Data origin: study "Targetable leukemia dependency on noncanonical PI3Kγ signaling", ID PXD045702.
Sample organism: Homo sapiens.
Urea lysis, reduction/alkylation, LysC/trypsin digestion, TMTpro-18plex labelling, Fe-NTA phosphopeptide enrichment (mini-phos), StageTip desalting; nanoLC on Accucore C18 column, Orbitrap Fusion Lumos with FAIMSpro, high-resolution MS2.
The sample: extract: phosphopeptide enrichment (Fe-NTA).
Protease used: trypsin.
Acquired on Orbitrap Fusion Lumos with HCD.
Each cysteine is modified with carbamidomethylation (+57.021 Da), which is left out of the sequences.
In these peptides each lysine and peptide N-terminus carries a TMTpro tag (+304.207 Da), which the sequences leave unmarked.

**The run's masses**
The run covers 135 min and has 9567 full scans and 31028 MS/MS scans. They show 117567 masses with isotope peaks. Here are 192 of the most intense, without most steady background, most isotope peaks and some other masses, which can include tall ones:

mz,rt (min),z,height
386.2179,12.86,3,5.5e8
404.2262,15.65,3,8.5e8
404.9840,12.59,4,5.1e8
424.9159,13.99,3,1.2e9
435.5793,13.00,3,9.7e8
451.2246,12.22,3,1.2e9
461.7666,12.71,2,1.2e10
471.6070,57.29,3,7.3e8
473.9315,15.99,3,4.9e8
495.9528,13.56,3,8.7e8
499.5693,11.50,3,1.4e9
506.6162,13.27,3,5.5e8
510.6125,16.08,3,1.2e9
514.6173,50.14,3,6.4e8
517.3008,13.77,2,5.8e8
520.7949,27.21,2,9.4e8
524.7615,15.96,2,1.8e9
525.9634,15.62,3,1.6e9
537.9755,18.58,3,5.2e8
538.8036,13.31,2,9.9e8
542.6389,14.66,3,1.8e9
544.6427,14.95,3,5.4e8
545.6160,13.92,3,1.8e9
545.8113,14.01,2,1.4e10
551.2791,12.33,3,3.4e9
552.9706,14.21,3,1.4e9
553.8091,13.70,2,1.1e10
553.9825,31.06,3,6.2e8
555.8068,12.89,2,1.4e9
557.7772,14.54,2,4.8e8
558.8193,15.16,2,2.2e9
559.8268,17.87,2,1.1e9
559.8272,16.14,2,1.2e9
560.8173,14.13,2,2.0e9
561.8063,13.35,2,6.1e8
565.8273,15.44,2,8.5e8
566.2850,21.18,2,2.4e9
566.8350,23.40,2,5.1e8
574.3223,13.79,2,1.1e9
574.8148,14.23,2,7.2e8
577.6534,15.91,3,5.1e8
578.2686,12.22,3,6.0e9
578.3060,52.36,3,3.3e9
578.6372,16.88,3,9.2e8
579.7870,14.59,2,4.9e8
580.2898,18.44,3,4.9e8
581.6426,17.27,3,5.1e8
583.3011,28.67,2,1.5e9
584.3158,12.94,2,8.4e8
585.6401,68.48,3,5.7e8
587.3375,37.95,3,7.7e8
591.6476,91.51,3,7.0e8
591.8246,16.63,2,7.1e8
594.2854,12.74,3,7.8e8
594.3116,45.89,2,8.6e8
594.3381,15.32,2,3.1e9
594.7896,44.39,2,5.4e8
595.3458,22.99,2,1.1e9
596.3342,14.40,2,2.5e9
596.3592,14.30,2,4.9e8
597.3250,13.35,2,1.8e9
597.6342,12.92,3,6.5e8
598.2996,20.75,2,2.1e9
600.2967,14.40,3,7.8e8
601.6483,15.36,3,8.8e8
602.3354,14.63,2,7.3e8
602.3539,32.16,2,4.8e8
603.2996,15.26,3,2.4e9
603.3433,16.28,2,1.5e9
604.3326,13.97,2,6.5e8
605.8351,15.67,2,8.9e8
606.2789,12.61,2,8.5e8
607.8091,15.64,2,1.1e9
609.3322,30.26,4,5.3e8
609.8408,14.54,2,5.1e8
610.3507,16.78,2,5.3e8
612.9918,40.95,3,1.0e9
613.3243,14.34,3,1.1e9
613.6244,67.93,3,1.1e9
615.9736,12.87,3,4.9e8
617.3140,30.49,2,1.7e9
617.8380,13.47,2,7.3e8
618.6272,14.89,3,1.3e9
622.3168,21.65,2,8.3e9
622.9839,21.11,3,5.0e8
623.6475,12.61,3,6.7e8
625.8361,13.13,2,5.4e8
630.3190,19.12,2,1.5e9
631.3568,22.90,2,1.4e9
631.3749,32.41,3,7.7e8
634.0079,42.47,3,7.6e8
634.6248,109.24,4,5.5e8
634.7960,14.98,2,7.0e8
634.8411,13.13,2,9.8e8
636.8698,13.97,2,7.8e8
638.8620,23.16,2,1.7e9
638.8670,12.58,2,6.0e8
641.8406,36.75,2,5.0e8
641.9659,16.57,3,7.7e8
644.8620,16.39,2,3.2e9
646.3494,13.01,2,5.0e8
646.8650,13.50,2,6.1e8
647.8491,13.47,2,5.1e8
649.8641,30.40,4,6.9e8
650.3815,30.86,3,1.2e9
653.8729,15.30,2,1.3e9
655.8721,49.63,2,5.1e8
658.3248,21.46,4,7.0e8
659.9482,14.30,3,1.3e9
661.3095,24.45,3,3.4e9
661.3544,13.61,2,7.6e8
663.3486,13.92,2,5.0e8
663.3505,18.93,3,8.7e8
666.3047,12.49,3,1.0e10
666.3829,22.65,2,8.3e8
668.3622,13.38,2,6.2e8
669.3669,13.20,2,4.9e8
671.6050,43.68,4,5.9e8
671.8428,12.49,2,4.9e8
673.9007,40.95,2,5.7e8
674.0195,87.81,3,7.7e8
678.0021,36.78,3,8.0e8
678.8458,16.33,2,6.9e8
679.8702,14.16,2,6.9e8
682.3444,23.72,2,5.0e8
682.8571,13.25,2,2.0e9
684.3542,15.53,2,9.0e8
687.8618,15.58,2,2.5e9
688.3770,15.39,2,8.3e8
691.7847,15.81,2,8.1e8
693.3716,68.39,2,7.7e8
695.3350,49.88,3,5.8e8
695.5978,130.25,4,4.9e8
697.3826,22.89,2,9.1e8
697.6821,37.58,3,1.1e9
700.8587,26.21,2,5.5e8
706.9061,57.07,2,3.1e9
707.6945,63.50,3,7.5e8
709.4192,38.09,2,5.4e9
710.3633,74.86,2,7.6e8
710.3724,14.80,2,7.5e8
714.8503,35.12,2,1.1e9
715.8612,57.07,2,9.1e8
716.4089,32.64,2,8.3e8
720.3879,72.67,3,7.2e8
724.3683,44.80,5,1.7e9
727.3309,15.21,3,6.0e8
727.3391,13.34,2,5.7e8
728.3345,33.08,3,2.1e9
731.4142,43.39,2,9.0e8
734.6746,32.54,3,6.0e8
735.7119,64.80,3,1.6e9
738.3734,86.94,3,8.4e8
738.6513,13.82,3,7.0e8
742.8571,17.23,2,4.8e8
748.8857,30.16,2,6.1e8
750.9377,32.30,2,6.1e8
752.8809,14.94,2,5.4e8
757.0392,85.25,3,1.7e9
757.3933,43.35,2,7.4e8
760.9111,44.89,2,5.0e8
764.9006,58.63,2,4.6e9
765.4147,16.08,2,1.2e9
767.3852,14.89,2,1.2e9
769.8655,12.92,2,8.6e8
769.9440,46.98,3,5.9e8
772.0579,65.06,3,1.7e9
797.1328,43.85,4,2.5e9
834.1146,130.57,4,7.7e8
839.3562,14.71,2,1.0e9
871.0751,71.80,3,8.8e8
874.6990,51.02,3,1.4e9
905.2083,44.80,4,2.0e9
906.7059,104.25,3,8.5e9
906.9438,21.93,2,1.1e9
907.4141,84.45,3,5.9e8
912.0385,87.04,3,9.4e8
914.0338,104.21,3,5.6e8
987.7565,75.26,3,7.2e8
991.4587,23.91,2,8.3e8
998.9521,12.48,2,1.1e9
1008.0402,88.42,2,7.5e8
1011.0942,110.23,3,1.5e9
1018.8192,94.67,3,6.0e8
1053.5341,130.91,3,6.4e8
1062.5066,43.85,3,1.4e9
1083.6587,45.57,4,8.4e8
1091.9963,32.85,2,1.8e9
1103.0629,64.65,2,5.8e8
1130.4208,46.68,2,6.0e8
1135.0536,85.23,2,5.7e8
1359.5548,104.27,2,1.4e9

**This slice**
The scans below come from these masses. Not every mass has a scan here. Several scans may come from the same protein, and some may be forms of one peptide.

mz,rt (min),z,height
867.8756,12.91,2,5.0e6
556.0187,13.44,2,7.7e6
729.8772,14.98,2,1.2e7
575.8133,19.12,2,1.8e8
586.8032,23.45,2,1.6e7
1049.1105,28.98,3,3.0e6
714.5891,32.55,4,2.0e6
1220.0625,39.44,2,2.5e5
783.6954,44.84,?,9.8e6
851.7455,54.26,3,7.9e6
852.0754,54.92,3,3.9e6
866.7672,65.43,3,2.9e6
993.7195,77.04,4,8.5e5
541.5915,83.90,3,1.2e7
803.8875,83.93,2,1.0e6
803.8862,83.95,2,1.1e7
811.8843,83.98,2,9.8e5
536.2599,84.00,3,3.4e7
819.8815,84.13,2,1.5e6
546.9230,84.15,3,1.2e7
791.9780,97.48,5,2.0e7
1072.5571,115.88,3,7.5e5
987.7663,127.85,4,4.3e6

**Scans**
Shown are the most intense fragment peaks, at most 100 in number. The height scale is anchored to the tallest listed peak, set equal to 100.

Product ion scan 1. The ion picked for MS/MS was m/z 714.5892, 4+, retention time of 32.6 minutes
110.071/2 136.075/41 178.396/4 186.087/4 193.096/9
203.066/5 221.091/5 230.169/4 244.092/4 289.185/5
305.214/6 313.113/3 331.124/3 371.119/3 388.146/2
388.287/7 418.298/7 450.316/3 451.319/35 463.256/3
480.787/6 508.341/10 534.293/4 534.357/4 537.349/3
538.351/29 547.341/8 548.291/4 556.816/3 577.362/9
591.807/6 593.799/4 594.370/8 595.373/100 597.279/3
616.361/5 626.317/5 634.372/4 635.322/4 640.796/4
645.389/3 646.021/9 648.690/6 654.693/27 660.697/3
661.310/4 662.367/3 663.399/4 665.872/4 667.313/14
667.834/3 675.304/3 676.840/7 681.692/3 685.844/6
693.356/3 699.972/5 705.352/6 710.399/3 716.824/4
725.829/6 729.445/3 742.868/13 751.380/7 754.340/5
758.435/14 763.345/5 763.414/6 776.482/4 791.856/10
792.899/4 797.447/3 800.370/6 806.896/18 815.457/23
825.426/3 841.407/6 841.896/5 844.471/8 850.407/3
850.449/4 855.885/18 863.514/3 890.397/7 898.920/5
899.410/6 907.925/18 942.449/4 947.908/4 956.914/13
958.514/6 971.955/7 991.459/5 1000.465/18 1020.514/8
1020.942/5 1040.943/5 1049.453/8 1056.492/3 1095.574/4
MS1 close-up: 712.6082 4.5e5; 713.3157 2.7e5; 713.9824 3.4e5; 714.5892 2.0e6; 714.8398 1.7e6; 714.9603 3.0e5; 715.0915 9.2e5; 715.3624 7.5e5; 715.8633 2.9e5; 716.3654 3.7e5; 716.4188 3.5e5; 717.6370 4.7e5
Peptide: LES[Phospho]IDNHSSTGGQSDQGYGSK
ID confidence: 0.99
From: Isoform 2 of DENN domain-containing protein 4C (DENND4C, Q5VZ89-7)
Assignments:
110.07	imm. H
136.08	imm. Y
186.09	internal GQ
193.10	internal GY-CO
203.07	internal SD
221.09	internal GY
244.09	internal DQ
289.19	y3-H2O(2+)
305.21	cleaved tag
313.11	internal QSD-H2O
331.12	internal QSD
388.15	internal GQSD
418.30	b1
451.32	y1
463.26	y6-H2O(2+)
538.35	y2
547.34	b2
548.29	b7-H3PO4(2+)
577.36	y3-H2O
591.81	b8-H3PO4(2+)
595.37	y3
597.28	b7(2+)
616.36	b3-H3PO4
635.32	b9-H3PO4(2+)
640.80	b8(2+)
675.30	b9-H2O(2+)
685.84	b10-H3PO4(2+)
725.83	b10-H2O(2+)
729.45	b4-H3PO4
742.87	b12-H3PO4(2+)
754.34	b11-H2O(2+)
758.44	y4
763.35	b11(2+)
791.86	b12(2+)
797.45	y5-H2O
806.90	b13-H3PO4(2+)
815.46	y5
844.47	b5-H3PO4
850.41	b14-H3PO4(2+)
855.89	b13(2+)
890.40	b14-H2O(2+)
907.93	b15-H3PO4(2+)
942.45	b5
947.91	b15-H2O(2+)
956.91	b15(2+)
958.51	b6-H3PO4
971.96	b16-H3PO4(2+)
1000.47	b17-H3PO4(2+)
1020.94	b16(2+)
1040.94	b17-NH3(2+)
1049.45	b17(2+)
1056.49	b6
1095.57	b7-H3PO4

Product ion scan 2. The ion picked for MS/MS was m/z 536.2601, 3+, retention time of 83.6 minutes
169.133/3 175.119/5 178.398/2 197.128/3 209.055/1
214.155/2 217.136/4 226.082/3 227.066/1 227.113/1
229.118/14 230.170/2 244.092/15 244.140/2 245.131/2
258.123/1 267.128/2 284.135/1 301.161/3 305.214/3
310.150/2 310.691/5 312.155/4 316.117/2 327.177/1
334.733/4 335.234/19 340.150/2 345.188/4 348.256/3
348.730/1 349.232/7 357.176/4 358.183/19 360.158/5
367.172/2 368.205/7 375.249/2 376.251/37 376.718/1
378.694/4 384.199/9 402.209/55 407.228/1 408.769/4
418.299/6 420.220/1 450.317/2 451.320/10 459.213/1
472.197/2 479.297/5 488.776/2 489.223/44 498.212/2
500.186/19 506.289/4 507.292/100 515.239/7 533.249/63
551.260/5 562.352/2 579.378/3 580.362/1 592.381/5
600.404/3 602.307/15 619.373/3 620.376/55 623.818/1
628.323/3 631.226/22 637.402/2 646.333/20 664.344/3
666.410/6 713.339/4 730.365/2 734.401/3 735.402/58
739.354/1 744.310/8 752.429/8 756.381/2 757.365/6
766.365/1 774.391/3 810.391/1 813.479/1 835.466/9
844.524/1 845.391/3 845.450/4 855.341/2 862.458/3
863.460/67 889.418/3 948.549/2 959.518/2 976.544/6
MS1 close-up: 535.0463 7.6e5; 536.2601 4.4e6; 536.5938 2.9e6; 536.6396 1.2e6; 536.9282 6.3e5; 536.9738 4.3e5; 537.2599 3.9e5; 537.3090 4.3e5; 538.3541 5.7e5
Peptide: AMLDQLMGTS[Phospho]R
ID confidence: 0.90
Other possibilities: AMLDQLMGT[Phospho]SR (0.05)
The doubt is over which residue is modified.
From: Putative RNA-binding protein Luc7-like 2 (LUC7L2, Q9Y383)
Assignments (top candidate):
175.12	y1
217.14	internal ML-CO
229.12	internal LD
244.09	internal DQ
244.14	y2-H3PO4
245.13	internal ML
267.13	y5-H3PO4(2+)
305.21	cleaved tag
316.12	y5(2+)
345.19	y3-H3PO4
348.26	a1
357.18	internal LDQ
360.16	internal MLD
376.25	b1
402.21	y4-H3PO4
479.30	a2
500.19	y4
507.29	b2
533.25	y5-H3PO4
592.38	a3
620.38	b3
631.23	y5
646.33	y6-H3PO4
735.40	b4
744.31	y6
774.39	y7-H3PO4
835.47	a5
845.45	b5-H2O
855.34	y7-NH3
863.46	b5
889.42	y8-H3PO4
948.55	a6
959.52	b6-NH3
976.54	b6

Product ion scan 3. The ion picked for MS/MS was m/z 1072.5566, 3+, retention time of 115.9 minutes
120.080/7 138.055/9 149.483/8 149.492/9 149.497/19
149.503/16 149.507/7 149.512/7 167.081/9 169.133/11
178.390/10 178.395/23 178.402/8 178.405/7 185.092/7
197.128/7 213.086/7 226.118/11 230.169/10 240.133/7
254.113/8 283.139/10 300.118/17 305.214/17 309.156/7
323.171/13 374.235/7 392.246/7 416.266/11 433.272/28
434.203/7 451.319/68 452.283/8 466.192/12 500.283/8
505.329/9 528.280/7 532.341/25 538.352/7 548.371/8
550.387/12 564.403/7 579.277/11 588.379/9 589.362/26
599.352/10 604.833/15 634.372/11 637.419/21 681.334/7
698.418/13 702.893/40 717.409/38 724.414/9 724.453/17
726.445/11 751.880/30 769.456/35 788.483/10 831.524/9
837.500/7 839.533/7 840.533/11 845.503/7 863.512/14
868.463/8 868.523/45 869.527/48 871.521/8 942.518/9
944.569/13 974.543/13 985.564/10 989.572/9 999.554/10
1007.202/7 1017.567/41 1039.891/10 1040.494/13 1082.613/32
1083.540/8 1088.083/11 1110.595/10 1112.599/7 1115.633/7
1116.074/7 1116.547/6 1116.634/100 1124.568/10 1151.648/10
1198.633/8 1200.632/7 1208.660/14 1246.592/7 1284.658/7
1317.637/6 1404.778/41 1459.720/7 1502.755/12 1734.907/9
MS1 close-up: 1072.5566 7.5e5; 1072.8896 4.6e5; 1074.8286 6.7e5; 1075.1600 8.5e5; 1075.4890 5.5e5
Peptide: QVGPPSFVPDSPSIPVGS[Phospho]PNFSSVK picked at isotope +1
ID confidence: 0.99
From: Histone-lysine N-methyltransferase 2C (KMT2C, Q8NEZ4)
Assignments:
120.08	imm. F
300.12	internal PDS
305.21	cleaved tag
433.27	b1
451.32	y1
528.28	internal PPSFV
532.34	b2
550.39	y2
589.36	b3
604.83	y9-H3PO4(2+)
637.42	y3
702.89	y11-H3PO4(2+)
724.45	y4
751.88	y11(2+)
871.52	y5
985.56	y6
989.57	a7
999.55	b7-H2O
1017.57	b7
1082.61	y7
1116.63	b8
1208.66	y9-H3PO4
1404.78	y11-H3PO4
1502.76	y11

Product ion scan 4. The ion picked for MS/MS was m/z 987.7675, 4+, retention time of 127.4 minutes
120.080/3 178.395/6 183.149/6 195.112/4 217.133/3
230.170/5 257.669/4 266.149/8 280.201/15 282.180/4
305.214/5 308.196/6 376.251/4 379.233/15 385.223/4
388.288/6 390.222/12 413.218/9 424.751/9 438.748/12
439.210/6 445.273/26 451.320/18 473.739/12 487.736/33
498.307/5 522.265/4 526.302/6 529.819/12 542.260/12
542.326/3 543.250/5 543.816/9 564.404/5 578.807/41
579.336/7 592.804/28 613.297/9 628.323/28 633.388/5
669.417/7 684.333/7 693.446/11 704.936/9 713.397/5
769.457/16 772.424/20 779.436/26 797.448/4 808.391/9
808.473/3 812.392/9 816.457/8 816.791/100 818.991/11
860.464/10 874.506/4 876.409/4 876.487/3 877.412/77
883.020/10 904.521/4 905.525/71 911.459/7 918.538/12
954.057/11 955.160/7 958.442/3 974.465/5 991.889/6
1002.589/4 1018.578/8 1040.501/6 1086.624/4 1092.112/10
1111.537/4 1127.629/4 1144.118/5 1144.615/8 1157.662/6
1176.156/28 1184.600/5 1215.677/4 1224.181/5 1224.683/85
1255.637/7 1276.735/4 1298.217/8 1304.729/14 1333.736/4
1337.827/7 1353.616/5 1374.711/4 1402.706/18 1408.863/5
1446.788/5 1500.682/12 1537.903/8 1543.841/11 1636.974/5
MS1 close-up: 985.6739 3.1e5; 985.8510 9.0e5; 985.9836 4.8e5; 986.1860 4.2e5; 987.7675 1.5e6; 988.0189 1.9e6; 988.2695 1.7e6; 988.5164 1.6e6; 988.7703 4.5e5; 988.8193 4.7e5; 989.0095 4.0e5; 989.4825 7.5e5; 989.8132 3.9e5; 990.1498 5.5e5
Peptide: AS[Phospho]PPAS[Phospho]PPIAFPPAFEAAQVEAKPDELK
ID confidence: 0.99
From: Histone-lysine N-methyltransferase 2C (KMT2C, Q8NEZ4)
Assignments:
120.08	imm. F
195.11	internal PP
266.15	internal PPA
282.18	internal PIA
305.21	cleaved tag
308.20	internal PPI
376.25	b1
379.23	internal PPIA
413.22	internal AFPP
445.27	b2-H3PO4
451.32	y1
526.30	internal PPIAF
542.26	internal PPAFE
542.33	b3-H3PO4
543.25	b2
564.40	y2
613.30	internal PPAFEA
633.39	internal EAK
669.42	y6(2+)
693.45	y3
704.94	y7(2+)
769.46	y8(2+)
808.39	b5
808.47	y4
816.79	y17(3+)
818.99	y9(2+)
874.51	y10-NH3(2+)
877.41	b6-H3PO4
883.02	y10(2+)
905.53	y5
918.54	y11(2+)
954.06	y12(2+)
974.47	b7-H3PO4
991.89	y22(3+)
1018.58	y13(2+)
1092.11	y14(2+)
1127.63	y15(2+)
1176.16	y16(2+)
1184.60	b9-H3PO4
1215.68	y17-H2O(2+)
1224.68	y17(2+)
1255.64	b10-H3PO4
1298.22	y18(2+)
1333.74	y19(2+)
1337.83	y6
1353.62	b10
1402.71	b11-H3PO4
1408.86	y7
1500.68	b11
1537.90	y8
1636.97	y9

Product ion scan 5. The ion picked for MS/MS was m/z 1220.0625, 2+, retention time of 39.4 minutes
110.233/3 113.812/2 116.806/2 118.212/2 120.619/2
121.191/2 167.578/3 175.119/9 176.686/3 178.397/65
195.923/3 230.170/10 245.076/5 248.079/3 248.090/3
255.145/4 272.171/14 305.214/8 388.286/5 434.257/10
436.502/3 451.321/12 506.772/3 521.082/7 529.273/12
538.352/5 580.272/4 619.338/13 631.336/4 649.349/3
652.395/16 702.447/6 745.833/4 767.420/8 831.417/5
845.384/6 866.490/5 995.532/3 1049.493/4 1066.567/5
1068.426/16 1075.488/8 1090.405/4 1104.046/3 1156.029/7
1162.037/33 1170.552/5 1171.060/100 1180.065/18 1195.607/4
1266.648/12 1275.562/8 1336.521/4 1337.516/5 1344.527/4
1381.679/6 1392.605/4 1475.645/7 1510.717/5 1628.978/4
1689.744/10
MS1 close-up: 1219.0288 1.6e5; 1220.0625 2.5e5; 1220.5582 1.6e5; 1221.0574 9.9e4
Peptide: EQS[Phospho]AEEDAEAEVDNSK
ID confidence: 0.99
From: Histone-lysine N-methyltransferase 2C (KMT2C, Q8NEZ4)
Assignments:
245.08	internal ED
305.21	cleaved tag
434.26	b1
451.32	y1
538.35	y2
631.34	b3-H3PO4
652.40	y3
767.42	y4
831.42	b5-H3PO4
866.49	y5
995.53	y6
1066.57	y7
1075.49	b7-H3PO4
1171.06	prec-H3PO4(2+)
1195.61	y8
1266.65	y9
1275.56	b9-H3PO4
1381.68	y10
1475.65	b11-H3PO4
1510.72	y11
1689.74	b13-H3PO4

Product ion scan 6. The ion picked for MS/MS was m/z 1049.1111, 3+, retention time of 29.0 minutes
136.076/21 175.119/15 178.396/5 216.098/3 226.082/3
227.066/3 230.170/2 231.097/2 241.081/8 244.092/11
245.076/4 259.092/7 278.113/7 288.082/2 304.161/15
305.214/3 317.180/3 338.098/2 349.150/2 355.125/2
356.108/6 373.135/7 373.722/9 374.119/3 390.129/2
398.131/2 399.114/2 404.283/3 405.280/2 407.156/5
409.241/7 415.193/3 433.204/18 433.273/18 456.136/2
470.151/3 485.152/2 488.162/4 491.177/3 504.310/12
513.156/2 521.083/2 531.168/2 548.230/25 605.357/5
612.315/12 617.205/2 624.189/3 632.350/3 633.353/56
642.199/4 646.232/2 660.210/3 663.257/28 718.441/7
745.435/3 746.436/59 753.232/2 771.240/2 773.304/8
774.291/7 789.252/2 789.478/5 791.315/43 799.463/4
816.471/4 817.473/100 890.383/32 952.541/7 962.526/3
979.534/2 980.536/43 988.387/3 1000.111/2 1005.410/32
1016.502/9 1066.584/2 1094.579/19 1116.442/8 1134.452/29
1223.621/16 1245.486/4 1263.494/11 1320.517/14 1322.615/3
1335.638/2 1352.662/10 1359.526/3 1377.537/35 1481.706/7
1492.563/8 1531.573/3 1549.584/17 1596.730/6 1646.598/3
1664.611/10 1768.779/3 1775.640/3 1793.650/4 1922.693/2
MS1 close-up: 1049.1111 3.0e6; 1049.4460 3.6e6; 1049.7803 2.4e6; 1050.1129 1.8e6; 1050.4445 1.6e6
Peptide: QAELAYNEEEDGDGGEEDVQDDEER
ID confidence: 0.99
From: Protein GOLM2 (GOLM2, Q6P4E1)
Assignments:
136.08	imm. Y
175.12	y1
216.10	internal NE-CO
226.08	internal NE-H2O
227.07	internal ED-H2O
231.10	internal EE-CO
241.08	internal EE-H2O
244.09	internal NE
245.08	internal ED
259.09	internal EE
278.11	internal YN
288.08	internal DGD
304.16	y2
305.21	cleaved tag
349.15	internal AYN
355.13	internal NEE-H2O
356.11	internal EED-H2O
373.14	internal NEE
374.12	internal EED
405.28	a1
407.16	internal YNE
415.19	y3-H2O
433.20	y3
433.27	b1
488.16	internal QDDE
504.31	b2
548.23	y4
605.36	a3
633.35	b3
646.23	y5-NH3
663.26	y5
718.44	a4
746.44	b4
773.30	y6-H2O
774.29	y6-NH3
789.48	a5
791.32	y6
799.46	b5-H2O
817.47	b5
890.38	y7
952.54	a6
962.53	b6-H2O
980.54	b6
988.39	y8-NH3
1005.41	y8
1066.58	a7
1094.58	b7
1116.44	y9-H2O
1134.45	y9
1223.62	b8
1245.49	y10-H2O
1263.49	y10
1320.52	y11
1335.64	b9-NH3
1352.66	b9
1359.53	y12-H2O
1377.54	y12
1481.71	b10
1492.56	y13
1531.57	y14-H2O
1549.58	y14
1596.73	b11
1646.60	y15-H2O
1664.61	y15
1768.78	b13
1775.64	y16-H2O
1793.65	y16
1922.69	y17

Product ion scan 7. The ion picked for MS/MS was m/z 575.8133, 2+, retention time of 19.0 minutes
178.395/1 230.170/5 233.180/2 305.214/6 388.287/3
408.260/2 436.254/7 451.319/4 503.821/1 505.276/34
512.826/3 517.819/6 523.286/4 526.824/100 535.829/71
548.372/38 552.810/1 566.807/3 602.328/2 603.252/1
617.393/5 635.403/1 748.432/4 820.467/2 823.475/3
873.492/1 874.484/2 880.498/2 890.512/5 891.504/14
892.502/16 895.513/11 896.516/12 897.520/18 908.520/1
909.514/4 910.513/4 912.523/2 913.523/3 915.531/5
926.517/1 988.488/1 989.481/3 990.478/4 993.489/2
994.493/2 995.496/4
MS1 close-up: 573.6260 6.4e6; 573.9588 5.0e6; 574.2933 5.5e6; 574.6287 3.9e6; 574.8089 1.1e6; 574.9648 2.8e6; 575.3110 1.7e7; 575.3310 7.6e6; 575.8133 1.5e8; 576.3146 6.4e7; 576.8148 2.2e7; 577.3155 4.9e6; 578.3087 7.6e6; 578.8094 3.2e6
Peptide: unassigned

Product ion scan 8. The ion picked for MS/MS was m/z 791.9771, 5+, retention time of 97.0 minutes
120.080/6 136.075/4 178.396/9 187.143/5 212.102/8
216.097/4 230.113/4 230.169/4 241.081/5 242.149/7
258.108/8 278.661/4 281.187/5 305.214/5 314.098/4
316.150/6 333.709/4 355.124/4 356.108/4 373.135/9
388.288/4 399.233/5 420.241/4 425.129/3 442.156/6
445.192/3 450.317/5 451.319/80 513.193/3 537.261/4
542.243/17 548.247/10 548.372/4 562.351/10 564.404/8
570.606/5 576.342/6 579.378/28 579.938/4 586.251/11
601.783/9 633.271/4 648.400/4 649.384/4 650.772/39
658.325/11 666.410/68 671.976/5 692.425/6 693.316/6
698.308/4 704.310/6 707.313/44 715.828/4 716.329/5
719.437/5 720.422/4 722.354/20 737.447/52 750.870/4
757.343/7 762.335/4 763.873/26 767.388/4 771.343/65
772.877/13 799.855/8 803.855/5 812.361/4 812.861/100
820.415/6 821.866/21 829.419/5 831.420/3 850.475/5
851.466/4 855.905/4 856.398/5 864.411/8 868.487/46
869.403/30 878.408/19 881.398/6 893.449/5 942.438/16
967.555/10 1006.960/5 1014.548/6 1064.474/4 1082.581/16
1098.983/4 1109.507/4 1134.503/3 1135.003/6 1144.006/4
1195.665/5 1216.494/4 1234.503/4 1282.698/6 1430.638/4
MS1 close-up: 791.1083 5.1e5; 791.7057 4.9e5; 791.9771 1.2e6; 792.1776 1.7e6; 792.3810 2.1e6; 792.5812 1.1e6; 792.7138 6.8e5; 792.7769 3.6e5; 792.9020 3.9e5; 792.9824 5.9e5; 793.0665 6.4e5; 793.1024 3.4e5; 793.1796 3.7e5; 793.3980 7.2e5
Peptide: DRPSES[Phospho]DELQTIQEDSAATSESLDVMASQK
ID confidence: 0.50
Other possibilities: DRPS[Phospho]ESDELQTIQEDSAATSESLDVMASQK (0.45)
The doubt is over which residue is modified.
From: Myelin basic protein (MBP, P02686)
Assignments (top candidate):
212.10	internal QT-H2O
216.10	internal SQ
230.11	internal QT
242.15	internal LQ
258.11	internal QE
305.21	cleaved tag
316.15	internal SLD
333.71	y3(2+)
355.12	internal QED-H2O
373.14	internal QED
420.24	b1
445.19	internal ESLD
451.32	y1
537.26	b7-H3PO4(2+)
562.35	y2-NH3
576.34	b2
579.38	y2
586.25	b7(2+)
601.78	b8-H3PO4(2+)
648.40	y3-H2O
649.38	y3-NH3
650.77	b8(2+)
658.33	b9-H3PO4(2+)
666.41	y3
698.31	b9-H2O(2+)
707.31	b9(2+)
719.44	y4-H2O
720.42	y4-NH3
722.35	b10-H3PO4(2+)
737.45	y4
762.34	b10-H2O(2+)
771.34	b10(2+)
772.88	b11-H3PO4(2+)
812.86	b11-H2O(2+)
821.87	b11(2+)
829.42	b12-H3PO4(2+)
850.48	y5-H2O
851.47	y5-NH3
868.49	y5
869.40	b12-H2O(2+)
878.41	b12(2+)
893.45	b13-H3PO4(2+)
942.44	b13(2+)
967.56	y6
1006.96	b14(2+)
1064.47	b15(2+)
1082.58	y7
1098.98	b16-H2O(2+)
1134.50	b17-H2O(2+)
1135.00	b17-NH3(2+)
1195.67	y8
1282.70	y9

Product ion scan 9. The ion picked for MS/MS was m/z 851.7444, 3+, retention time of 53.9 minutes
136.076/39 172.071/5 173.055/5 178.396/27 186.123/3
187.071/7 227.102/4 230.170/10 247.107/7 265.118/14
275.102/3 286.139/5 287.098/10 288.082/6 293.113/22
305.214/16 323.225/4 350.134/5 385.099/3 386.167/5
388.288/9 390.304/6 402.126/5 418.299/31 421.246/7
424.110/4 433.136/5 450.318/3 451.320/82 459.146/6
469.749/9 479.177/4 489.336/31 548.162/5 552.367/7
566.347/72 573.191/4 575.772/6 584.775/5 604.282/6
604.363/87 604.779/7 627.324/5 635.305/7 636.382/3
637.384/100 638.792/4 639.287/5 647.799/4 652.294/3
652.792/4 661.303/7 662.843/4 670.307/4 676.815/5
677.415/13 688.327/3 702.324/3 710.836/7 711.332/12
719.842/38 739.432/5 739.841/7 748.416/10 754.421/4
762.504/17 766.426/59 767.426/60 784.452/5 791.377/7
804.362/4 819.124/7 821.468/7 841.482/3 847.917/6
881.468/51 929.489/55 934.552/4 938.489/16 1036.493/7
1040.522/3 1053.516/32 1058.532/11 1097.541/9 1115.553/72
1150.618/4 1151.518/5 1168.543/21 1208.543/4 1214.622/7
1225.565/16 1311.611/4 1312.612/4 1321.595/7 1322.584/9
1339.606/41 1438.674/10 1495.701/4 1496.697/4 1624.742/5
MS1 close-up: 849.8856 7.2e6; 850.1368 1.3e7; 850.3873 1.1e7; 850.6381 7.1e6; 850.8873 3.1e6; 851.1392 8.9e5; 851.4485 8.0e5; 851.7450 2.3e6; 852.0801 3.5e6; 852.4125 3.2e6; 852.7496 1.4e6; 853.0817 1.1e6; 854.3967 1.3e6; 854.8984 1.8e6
Peptide: LADYNGDDGNVGEYEADK
ID confidence: 0.99
From: Protein GOLM2 (GOLM2, Q6P4E1)
Assignments:
136.08	imm. Y
172.07	internal NG
173.06	internal GD
187.07	internal AD
265.12	internal EY-CO
275.10	internal EY-H2O
286.14	internal VGE
287.10	internal NGD
288.08	internal GDD
293.11	internal EY
305.21	cleaved tag
350.13	internal ADY
386.17	internal DGNV
390.30	a1
402.13	internal NGDD
418.30	b1
451.32	y1
479.18	internal GEYE
489.34	b2
566.35	y2
604.36	b3
637.38	y3
739.43	a4
748.42	y4-H2O
766.43	y4
767.43	b4
881.47	b5
929.49	y5
938.49	b6
1036.49	b7-NH3
1040.52	y6-H2O
1053.52	b7
1058.53	y6
1097.54	y7-H2O
1115.55	y7
1151.52	b8-NH3
1168.54	b8
1208.54	b9-NH3
1214.62	y8
1225.57	b9
1311.61	a10
1312.61	a10 iso1
1321.60	b10-H2O
1322.58	b10-NH3
1339.61	b10
1438.67	b11
1495.70	b12
1496.70	b12 iso1
1624.74	b13

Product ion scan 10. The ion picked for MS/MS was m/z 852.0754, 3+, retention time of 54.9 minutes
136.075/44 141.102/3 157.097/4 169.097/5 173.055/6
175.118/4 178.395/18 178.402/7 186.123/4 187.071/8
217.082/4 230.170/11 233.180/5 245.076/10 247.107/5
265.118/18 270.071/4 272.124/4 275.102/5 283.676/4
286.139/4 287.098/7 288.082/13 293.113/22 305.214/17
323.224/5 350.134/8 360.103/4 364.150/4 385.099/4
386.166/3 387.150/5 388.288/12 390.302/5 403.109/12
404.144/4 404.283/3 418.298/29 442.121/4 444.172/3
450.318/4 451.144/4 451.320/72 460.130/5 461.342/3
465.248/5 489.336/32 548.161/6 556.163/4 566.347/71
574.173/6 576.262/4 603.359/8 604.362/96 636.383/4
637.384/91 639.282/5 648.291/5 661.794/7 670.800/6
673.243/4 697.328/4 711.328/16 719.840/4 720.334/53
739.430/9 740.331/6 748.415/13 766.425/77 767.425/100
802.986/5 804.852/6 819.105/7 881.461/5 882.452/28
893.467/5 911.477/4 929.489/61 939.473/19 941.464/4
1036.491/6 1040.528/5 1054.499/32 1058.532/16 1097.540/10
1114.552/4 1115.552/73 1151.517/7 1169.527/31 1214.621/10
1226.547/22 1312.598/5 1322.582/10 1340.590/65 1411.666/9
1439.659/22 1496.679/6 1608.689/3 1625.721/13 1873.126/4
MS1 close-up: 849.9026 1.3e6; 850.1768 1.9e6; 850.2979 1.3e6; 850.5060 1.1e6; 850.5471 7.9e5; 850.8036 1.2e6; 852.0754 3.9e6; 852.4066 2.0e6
Relative to scan 9, this peptide measures about 0.99 Da heavier. Recurring here: scan 9's y1, y2, y3, y4, y5, y6, y7 and y8. Shifted by that mass: that scan's b5 to 882.45, b6 to 939.47, b7 to 1054.50, b8 to 1169.53, b9 to 1226.55.
Peptide: LADYN[Deamidated]GDDGNVGEYEADK
ID confidence: 0.99
From: Protein GOLM2 (GOLM2, Q6P4E1)
Assignments:
136.08	imm. Y
157.10	internal VG
173.06	internal N[Deamidated]G
187.07	internal AD
265.12	internal EY-CO
275.10	internal EY-H2O
283.68	y2(2+)
286.14	internal VGE
287.10	internal DGN
288.08	internal N[Deamidated]GD
293.11	internal EY
305.21	cleaved tag
350.13	internal ADY
364.15	internal YEA
386.17	internal DGNV
390.30	a1
403.11	internal N[Deamidated]GDD
418.30	b1
451.14	internal DYN[Deamidated]G
451.32	y1
461.34	a2
465.25	y5(2+)
489.34	b2
566.35	y2
604.36	b3
637.38	y3
739.43	a4
748.42	y4-H2O
766.43	y4
767.43	b4
882.45	b5
911.48	y5-H2O
929.49	y5
939.47	b6
1036.49	b7-H2O
1040.53	y6-H2O
1054.50	b7
1058.53	y6
1097.54	y7-H2O
1115.55	y7
1151.52	b8-H2O
1169.53	b8
1214.62	y8
1226.55	b9
1312.60	a10
1322.58	b10-H2O
1340.59	b10
1411.67	a11
1439.66	b11
1496.68	b12
1608.69	b13-NH3
1625.72	b13

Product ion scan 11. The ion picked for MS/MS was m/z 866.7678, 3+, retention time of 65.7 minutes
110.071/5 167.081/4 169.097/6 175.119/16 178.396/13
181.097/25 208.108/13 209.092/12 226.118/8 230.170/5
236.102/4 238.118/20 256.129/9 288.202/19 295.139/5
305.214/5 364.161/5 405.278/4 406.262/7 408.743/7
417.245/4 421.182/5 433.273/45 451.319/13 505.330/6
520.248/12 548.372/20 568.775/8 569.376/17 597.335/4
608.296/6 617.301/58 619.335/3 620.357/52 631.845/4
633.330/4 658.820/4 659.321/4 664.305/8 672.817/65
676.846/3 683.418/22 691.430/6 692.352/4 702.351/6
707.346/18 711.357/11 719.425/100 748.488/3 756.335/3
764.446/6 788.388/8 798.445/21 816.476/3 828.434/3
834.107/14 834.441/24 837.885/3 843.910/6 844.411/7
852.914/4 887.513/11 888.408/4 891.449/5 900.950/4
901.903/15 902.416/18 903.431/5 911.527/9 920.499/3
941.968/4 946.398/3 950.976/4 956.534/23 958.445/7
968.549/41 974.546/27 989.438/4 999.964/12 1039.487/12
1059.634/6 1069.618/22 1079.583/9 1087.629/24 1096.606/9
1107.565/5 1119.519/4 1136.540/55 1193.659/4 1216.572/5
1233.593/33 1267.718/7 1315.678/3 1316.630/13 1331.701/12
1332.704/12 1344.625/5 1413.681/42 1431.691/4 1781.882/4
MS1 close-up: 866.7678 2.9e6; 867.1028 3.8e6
Peptide: TVDVPASLPT[Phospho]PPHNNQEELR
ID confidence: 0.99
From: Histone-lysine N-methyltransferase 2C (KMT2C, Q8NEZ4)
Assignments:
110.07	imm. H
169.10	internal PA
175.12	y1
238.12	internal PAS-H2O
256.13	internal PAS
288.20	y2
305.21	cleaved tag
406.26	b1
417.25	y3
505.33	b2
520.25	y8(2+)
568.78	y9(2+)
608.30	y10-H2O(2+)
617.30	y10(2+)
620.36	b3
658.82	y11-H3PO4(2+)
659.32	y11-H3PO4(2+) iso1
691.43	a4
707.35	y12-H3PO4(2+)
719.43	b4
756.34	y12(2+)
788.39	y6
816.48	b5
834.11	prec-H3PO4(3+)
834.44	prec-H3PO4(3+) iso1
887.51	b6
891.45	y16-H3PO4(2+)
956.53	b7-H2O
974.55	b7
1039.49	y8
1059.63	a8
1069.62	b8-H2O
1087.63	b8
1119.52	y9-NH3
1136.54	y9
1216.57	y10-NH3
1233.59	y10
1267.72	b10-H3PO4
1316.63	y11-H3PO4
1413.68	y12-H3PO4
1781.88	y16-H3PO4

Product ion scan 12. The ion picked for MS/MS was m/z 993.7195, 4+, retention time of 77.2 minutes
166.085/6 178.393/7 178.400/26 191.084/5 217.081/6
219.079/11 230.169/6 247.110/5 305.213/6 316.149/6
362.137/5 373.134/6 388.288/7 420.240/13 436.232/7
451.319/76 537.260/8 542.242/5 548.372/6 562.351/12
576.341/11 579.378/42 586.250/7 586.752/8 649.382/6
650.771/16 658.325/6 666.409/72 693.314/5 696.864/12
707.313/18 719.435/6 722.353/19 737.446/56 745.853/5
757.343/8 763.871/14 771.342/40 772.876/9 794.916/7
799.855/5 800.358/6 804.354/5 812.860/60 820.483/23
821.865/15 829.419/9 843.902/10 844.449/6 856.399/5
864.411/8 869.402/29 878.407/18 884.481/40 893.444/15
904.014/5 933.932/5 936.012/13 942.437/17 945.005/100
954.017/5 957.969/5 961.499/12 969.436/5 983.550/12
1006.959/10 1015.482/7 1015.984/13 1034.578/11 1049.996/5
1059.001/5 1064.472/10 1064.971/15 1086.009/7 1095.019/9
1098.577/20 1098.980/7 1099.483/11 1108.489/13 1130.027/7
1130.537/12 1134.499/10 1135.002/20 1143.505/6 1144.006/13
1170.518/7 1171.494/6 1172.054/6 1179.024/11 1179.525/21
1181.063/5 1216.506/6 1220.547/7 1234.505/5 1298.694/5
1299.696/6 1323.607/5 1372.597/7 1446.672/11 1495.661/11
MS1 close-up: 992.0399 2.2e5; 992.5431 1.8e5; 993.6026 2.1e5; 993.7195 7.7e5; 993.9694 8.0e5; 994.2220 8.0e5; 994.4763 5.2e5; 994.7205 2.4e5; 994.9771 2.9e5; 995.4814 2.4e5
Peptide: DRPS[Phospho]ESDELQTIQEDSAATSESLDVM[Oxidation]ASQK
ID confidence: 0.95
From: Myelin basic protein (MBP, P02686)
Assignments:
191.08	internal M[Oxidation]A-CO
217.08	internal ES
219.08	internal M[Oxidation]A
247.11	internal VM[Oxidation]
305.21	cleaved tag
316.15	internal SLD
362.14	internal DVM[Oxidation]
373.13	internal QED
420.24	b1
436.23	b5-H3PO4(2+)
451.32	y1
537.26	b7-H3PO4(2+)
562.35	y2-NH3
576.34	b2
579.38	y2
586.25	b7(2+)
586.75	b7(2+) iso1
649.38	y3-NH3
650.77	b8(2+)
658.33	b9-H3PO4(2+)
666.41	y3
707.31	b9(2+)
719.44	y4-H2O
722.35	b10-H3PO4(2+)
737.45	y4
771.34	b10(2+)
772.88	b11-H3PO4(2+)
812.86	b11-H2O(2+)
820.48	y5-CH4SO
821.87	b11(2+)
829.42	b12-H3PO4(2+)
869.40	b12-H2O(2+)
878.41	b12(2+)
884.48	y5
893.44	b13-H3PO4(2+)
933.93	b13-NH3(2+)
942.44	b13(2+)
957.97	b14-H3PO4(2+)
969.44	b5
983.55	y6
1006.96	b14(2+)
1015.48	b15-H3PO4(2+)
1015.98	b15-H3PO4(2+) iso1
1034.58	y7-CH4SO
1059.00	b16-H3PO4(2+)
1064.47	b15(2+)
1064.97	b15(2+) iso1
1098.58	y7
1098.98	b16-H2O(2+)
1099.48	b16-NH3(2+)
1130.03	b18-H3PO4(2+)
1130.54	b18-H3PO4(2+) iso1
1134.50	b17-H2O(2+)
1135.00	b17-NH3(2+)
1143.51	b17(2+)
1144.01	b17(2+) iso1
1170.52	b18-NH3(2+)
1171.49	b7
1179.02	b18(2+)
1179.53	b18(2+) iso1
1220.55	b19-H2O(2+)
1298.69	y9
1299.70	y9 iso1
1372.60	b22-NH3(2+)

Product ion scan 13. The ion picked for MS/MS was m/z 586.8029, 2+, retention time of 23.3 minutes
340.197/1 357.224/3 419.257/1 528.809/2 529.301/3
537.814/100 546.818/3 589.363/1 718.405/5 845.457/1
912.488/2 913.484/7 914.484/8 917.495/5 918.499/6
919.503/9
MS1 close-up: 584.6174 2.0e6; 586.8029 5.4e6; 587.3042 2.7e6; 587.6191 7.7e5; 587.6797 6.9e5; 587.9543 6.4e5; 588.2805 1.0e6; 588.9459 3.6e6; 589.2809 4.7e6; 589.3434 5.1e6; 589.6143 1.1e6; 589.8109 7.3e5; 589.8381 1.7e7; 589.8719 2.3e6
Peptide: NLGELS[Phospho]R
ID confidence: 0.95
From: Myelin basic protein (MBP, P02686)
Assignments:
357.22	y3-H3PO4
419.26	b1
537.81	prec-H3PO4(2+)
589.36	b3
718.41	b4

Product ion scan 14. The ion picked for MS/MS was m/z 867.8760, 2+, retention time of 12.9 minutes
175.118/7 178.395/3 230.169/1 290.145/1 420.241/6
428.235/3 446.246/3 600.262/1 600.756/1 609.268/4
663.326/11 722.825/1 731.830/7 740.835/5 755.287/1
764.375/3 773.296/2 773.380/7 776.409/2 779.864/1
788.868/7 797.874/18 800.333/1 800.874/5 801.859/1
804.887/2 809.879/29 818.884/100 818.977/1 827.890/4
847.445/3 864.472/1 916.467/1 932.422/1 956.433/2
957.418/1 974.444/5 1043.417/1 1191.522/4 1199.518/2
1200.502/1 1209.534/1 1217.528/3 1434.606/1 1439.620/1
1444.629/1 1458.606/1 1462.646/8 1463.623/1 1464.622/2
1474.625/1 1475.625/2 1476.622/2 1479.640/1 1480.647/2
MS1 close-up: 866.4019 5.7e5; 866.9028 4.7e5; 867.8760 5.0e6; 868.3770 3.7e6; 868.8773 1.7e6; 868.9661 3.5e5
Peptide: DQDLAS[Phospho]CDRDR
ID confidence: 0.99
From: Putative RNA-binding protein Luc7-like 2 (LUC7L2, Q9Y383)
Assignments:
175.12	y1
290.15	y2
420.24	b1
428.24	y3-H2O
446.25	y3
609.27	y10-H3PO4(2+)
663.33	b3
731.83	b10-H3PO4(2+)
776.41	b4
818.88	prec-H3PO4(2+)
847.45	b5
916.47	b6-H3PO4
974.44	y8-H3PO4
1191.52	b8-H3PO4
1217.53	y10-H3PO4
1462.65	b10-H3PO4

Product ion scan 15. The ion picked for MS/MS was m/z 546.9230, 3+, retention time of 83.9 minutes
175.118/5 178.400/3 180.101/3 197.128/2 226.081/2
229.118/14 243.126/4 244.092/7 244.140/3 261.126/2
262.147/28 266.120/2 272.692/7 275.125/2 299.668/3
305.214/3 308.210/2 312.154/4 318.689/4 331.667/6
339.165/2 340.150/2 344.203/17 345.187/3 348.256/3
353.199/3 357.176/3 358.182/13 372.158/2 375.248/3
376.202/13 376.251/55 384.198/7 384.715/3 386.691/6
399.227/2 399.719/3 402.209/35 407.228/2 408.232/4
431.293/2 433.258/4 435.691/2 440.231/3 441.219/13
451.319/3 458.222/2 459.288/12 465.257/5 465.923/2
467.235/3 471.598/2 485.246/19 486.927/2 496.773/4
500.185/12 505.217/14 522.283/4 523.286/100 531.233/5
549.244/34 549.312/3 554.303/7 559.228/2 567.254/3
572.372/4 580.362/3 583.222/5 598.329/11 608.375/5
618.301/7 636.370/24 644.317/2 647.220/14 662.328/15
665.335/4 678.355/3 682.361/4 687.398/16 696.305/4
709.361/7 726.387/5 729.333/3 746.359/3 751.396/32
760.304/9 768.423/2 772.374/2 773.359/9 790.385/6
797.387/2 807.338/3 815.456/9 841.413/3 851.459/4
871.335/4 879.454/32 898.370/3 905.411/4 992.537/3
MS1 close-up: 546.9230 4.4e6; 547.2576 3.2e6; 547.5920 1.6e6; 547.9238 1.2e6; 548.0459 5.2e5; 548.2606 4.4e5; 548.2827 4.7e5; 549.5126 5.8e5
Compared with scan 2, this peptide measures about 31.99 Da heavier. The peaks in common include that scan's b1, y1 and y4.
Peptide: AM[Oxidation]LDQLM[Oxidation]GTS[Phospho]R
ID confidence: 0.85
Other possibilities: AM[Oxidation]LDQLM[Oxidation]GT[Phospho]SR (0.15)
The doubt is over which residue is modified.
From: Putative RNA-binding protein Luc7-like 2 (LUC7L2, Q9Y383)
Assignments (top candidate):
175.12	y1
229.12	internal LD
244.09	internal DQ
244.14	y2-H3PO4
261.13	internal M[Oxidation]L
275.13	y5-H3PO4(2+)
305.21	cleaved tag
331.67	y6-H3PO4(2+)
345.19	y3-H3PO4
348.26	a1
357.18	internal LDQ
376.25	b1
402.21	y4-H3PO4
459.29	b2-CH4SO
500.19	y4
523.29	b2
549.24	y5-H3PO4
572.37	b3-CH4SO
583.22	y5-CH4SO
608.38	a3
636.37	b3
647.22	y5
662.33	y6-H3PO4
687.40	b4-CH4SO
696.31	y6-CH4SO
751.40	b4
760.30	y6
790.39	y7-H3PO4
815.46	b5-CH4SO
851.46	a5
871.34	y7-NH3
879.45	b5
905.41	y8-H3PO4
992.54	b6

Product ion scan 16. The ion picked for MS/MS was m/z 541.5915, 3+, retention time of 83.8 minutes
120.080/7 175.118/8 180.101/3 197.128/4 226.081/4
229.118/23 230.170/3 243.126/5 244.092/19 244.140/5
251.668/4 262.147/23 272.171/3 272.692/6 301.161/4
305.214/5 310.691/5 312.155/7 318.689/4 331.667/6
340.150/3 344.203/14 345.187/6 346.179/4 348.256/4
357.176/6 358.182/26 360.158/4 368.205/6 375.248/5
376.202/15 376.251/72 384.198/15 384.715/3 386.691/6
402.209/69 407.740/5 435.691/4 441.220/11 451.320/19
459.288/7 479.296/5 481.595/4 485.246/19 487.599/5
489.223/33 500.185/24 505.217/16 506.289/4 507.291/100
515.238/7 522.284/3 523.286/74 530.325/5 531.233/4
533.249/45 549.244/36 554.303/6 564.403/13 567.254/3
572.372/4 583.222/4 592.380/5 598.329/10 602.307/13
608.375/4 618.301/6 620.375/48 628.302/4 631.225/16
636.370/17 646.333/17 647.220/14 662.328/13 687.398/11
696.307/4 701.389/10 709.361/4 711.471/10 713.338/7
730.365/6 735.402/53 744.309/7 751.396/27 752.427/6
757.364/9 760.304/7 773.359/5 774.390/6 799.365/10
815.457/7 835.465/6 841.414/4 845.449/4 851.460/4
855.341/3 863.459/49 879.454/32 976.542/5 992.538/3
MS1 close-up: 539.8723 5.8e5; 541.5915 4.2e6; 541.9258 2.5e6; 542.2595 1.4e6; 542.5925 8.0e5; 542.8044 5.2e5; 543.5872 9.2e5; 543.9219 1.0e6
Compared with scan 15, the neutral mass is about 15.99 Da lighter. Shared peaks include scan 15's b1, b2, b3, b4, b5, b6, y1 and y4. Moved by the same mass: that scan's y5 to 631.23, y6 to 744.31.
Peptide: AM[Oxidation]LDQLMGTS[Phospho]R
ID confidence: 0.85
Other possibilities: AMLDQLM[Oxidation]GT[Phospho]SR (0.10)
The doubt is over which residue is modified.
From: Putative RNA-binding protein Luc7-like 2 (LUC7L2, Q9Y383)
Assignments (top candidate):
175.12	y1
244.14	y2-H3PO4
305.21	cleaved tag
345.19	y3-H3PO4
348.26	a1
357.18	internal LDQ
376.25	b1
402.21	y4-H3PO4
459.29	b2-CH4SO
500.19	y4
523.29	b2
533.25	y5-H3PO4
572.37	b3-CH4SO
608.38	a3
631.23	y5
636.37	b3
646.33	y6-H3PO4
687.40	b4-CH4SO
744.31	y6
751.40	b4
774.39	y7-H3PO4
815.46	b5-CH4SO
851.46	a5
855.34	y7-NH3
879.45	b5
992.54	b6

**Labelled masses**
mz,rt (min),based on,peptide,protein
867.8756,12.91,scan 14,DQDLAS[Phospho]CDRDR,LUC7L2
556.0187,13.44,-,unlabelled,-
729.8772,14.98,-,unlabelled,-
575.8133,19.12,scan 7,unlabelled,-
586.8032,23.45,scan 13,NLGELS[Phospho]R,MBP
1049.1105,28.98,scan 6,QAELAYNEEEDGDGGEEDVQDDEER,GOLM2
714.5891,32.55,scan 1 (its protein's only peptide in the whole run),LES[Phospho]IDNHSSTGGQSDQGYGSK,DENND4C (rests on one peptide)
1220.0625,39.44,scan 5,EQS[Phospho]AEEDAEAEVDNSK,KMT2C
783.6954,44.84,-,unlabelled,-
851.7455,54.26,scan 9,LADYNGDDGNVGEYEADK,GOLM2
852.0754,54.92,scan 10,LADYN[Deamidated]GDDGNVGEYEADK,GOLM2
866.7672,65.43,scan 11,TVDVPASLPT[Phospho]PPHNNQEELR,KMT2C
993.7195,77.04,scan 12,DRPS[Phospho]ESDELQTIQEDSAATSESLDVM[Oxidation]ASQK,MBP
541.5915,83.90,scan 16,AM[Oxidation]LDQLMGTS[Phospho]R (site uncertain),LUC7L2
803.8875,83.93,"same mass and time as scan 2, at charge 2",AMLDQLMGTS[Phospho]R (site uncertain),LUC7L2
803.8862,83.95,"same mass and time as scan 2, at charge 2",AMLDQLMGTS[Phospho]R (site uncertain),LUC7L2
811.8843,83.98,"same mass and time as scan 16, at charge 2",AM[Oxidation]LDQLMGTS[Phospho]R (site uncertain),LUC7L2
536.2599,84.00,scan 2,AMLDQLMGTS[Phospho]R (site uncertain),LUC7L2
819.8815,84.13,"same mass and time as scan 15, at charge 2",AM[Oxidation]LDQLM[Oxidation]GTS[Phospho]R (site uncertain),LUC7L2
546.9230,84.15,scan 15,AM[Oxidation]LDQLM[Oxidation]GTS[Phospho]R (site uncertain),LUC7L2
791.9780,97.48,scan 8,DRPSES[Phospho]DELQTIQEDSAATSESLDVMASQK (site uncertain),MBP
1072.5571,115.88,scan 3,QVGPPSFVPDSPSIPVGS[Phospho]PNFSSVK picked at isotope +1,KMT2C
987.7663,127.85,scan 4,AS[Phospho]PPAS[Phospho]PPIAFPPAFEAAQVEAKPDELK,KMT2C

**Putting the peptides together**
- Scans 2, 14, 15 and 16: 2 peptides of Putative RNA-binding protein Luc7-like 2 (LUC7L2, Q9Y383). These scans cover residues 9-19 and 342-352 of its 392 residues.
- Scans 3, 4, 5 and 11: 4 peptides of Histone-lysine N-methyltransferase 2C (KMT2C, Q8NEZ4). These scans cover residues 87-102, 3509-3533, 3968-3987 and 4299-4326 of its 4911 residues.
- Scans 6, 9 and 10: 2 peptides of Protein GOLM2 (GOLM2, Q6P4E1). These scans cover residues 376-418 of its 436 residues.
- Scans 8, 12 and 13: 2 peptides of Myelin basic protein (MBP, P02686). These scans cover residues 31-37 and 109-138 of its 304 residues.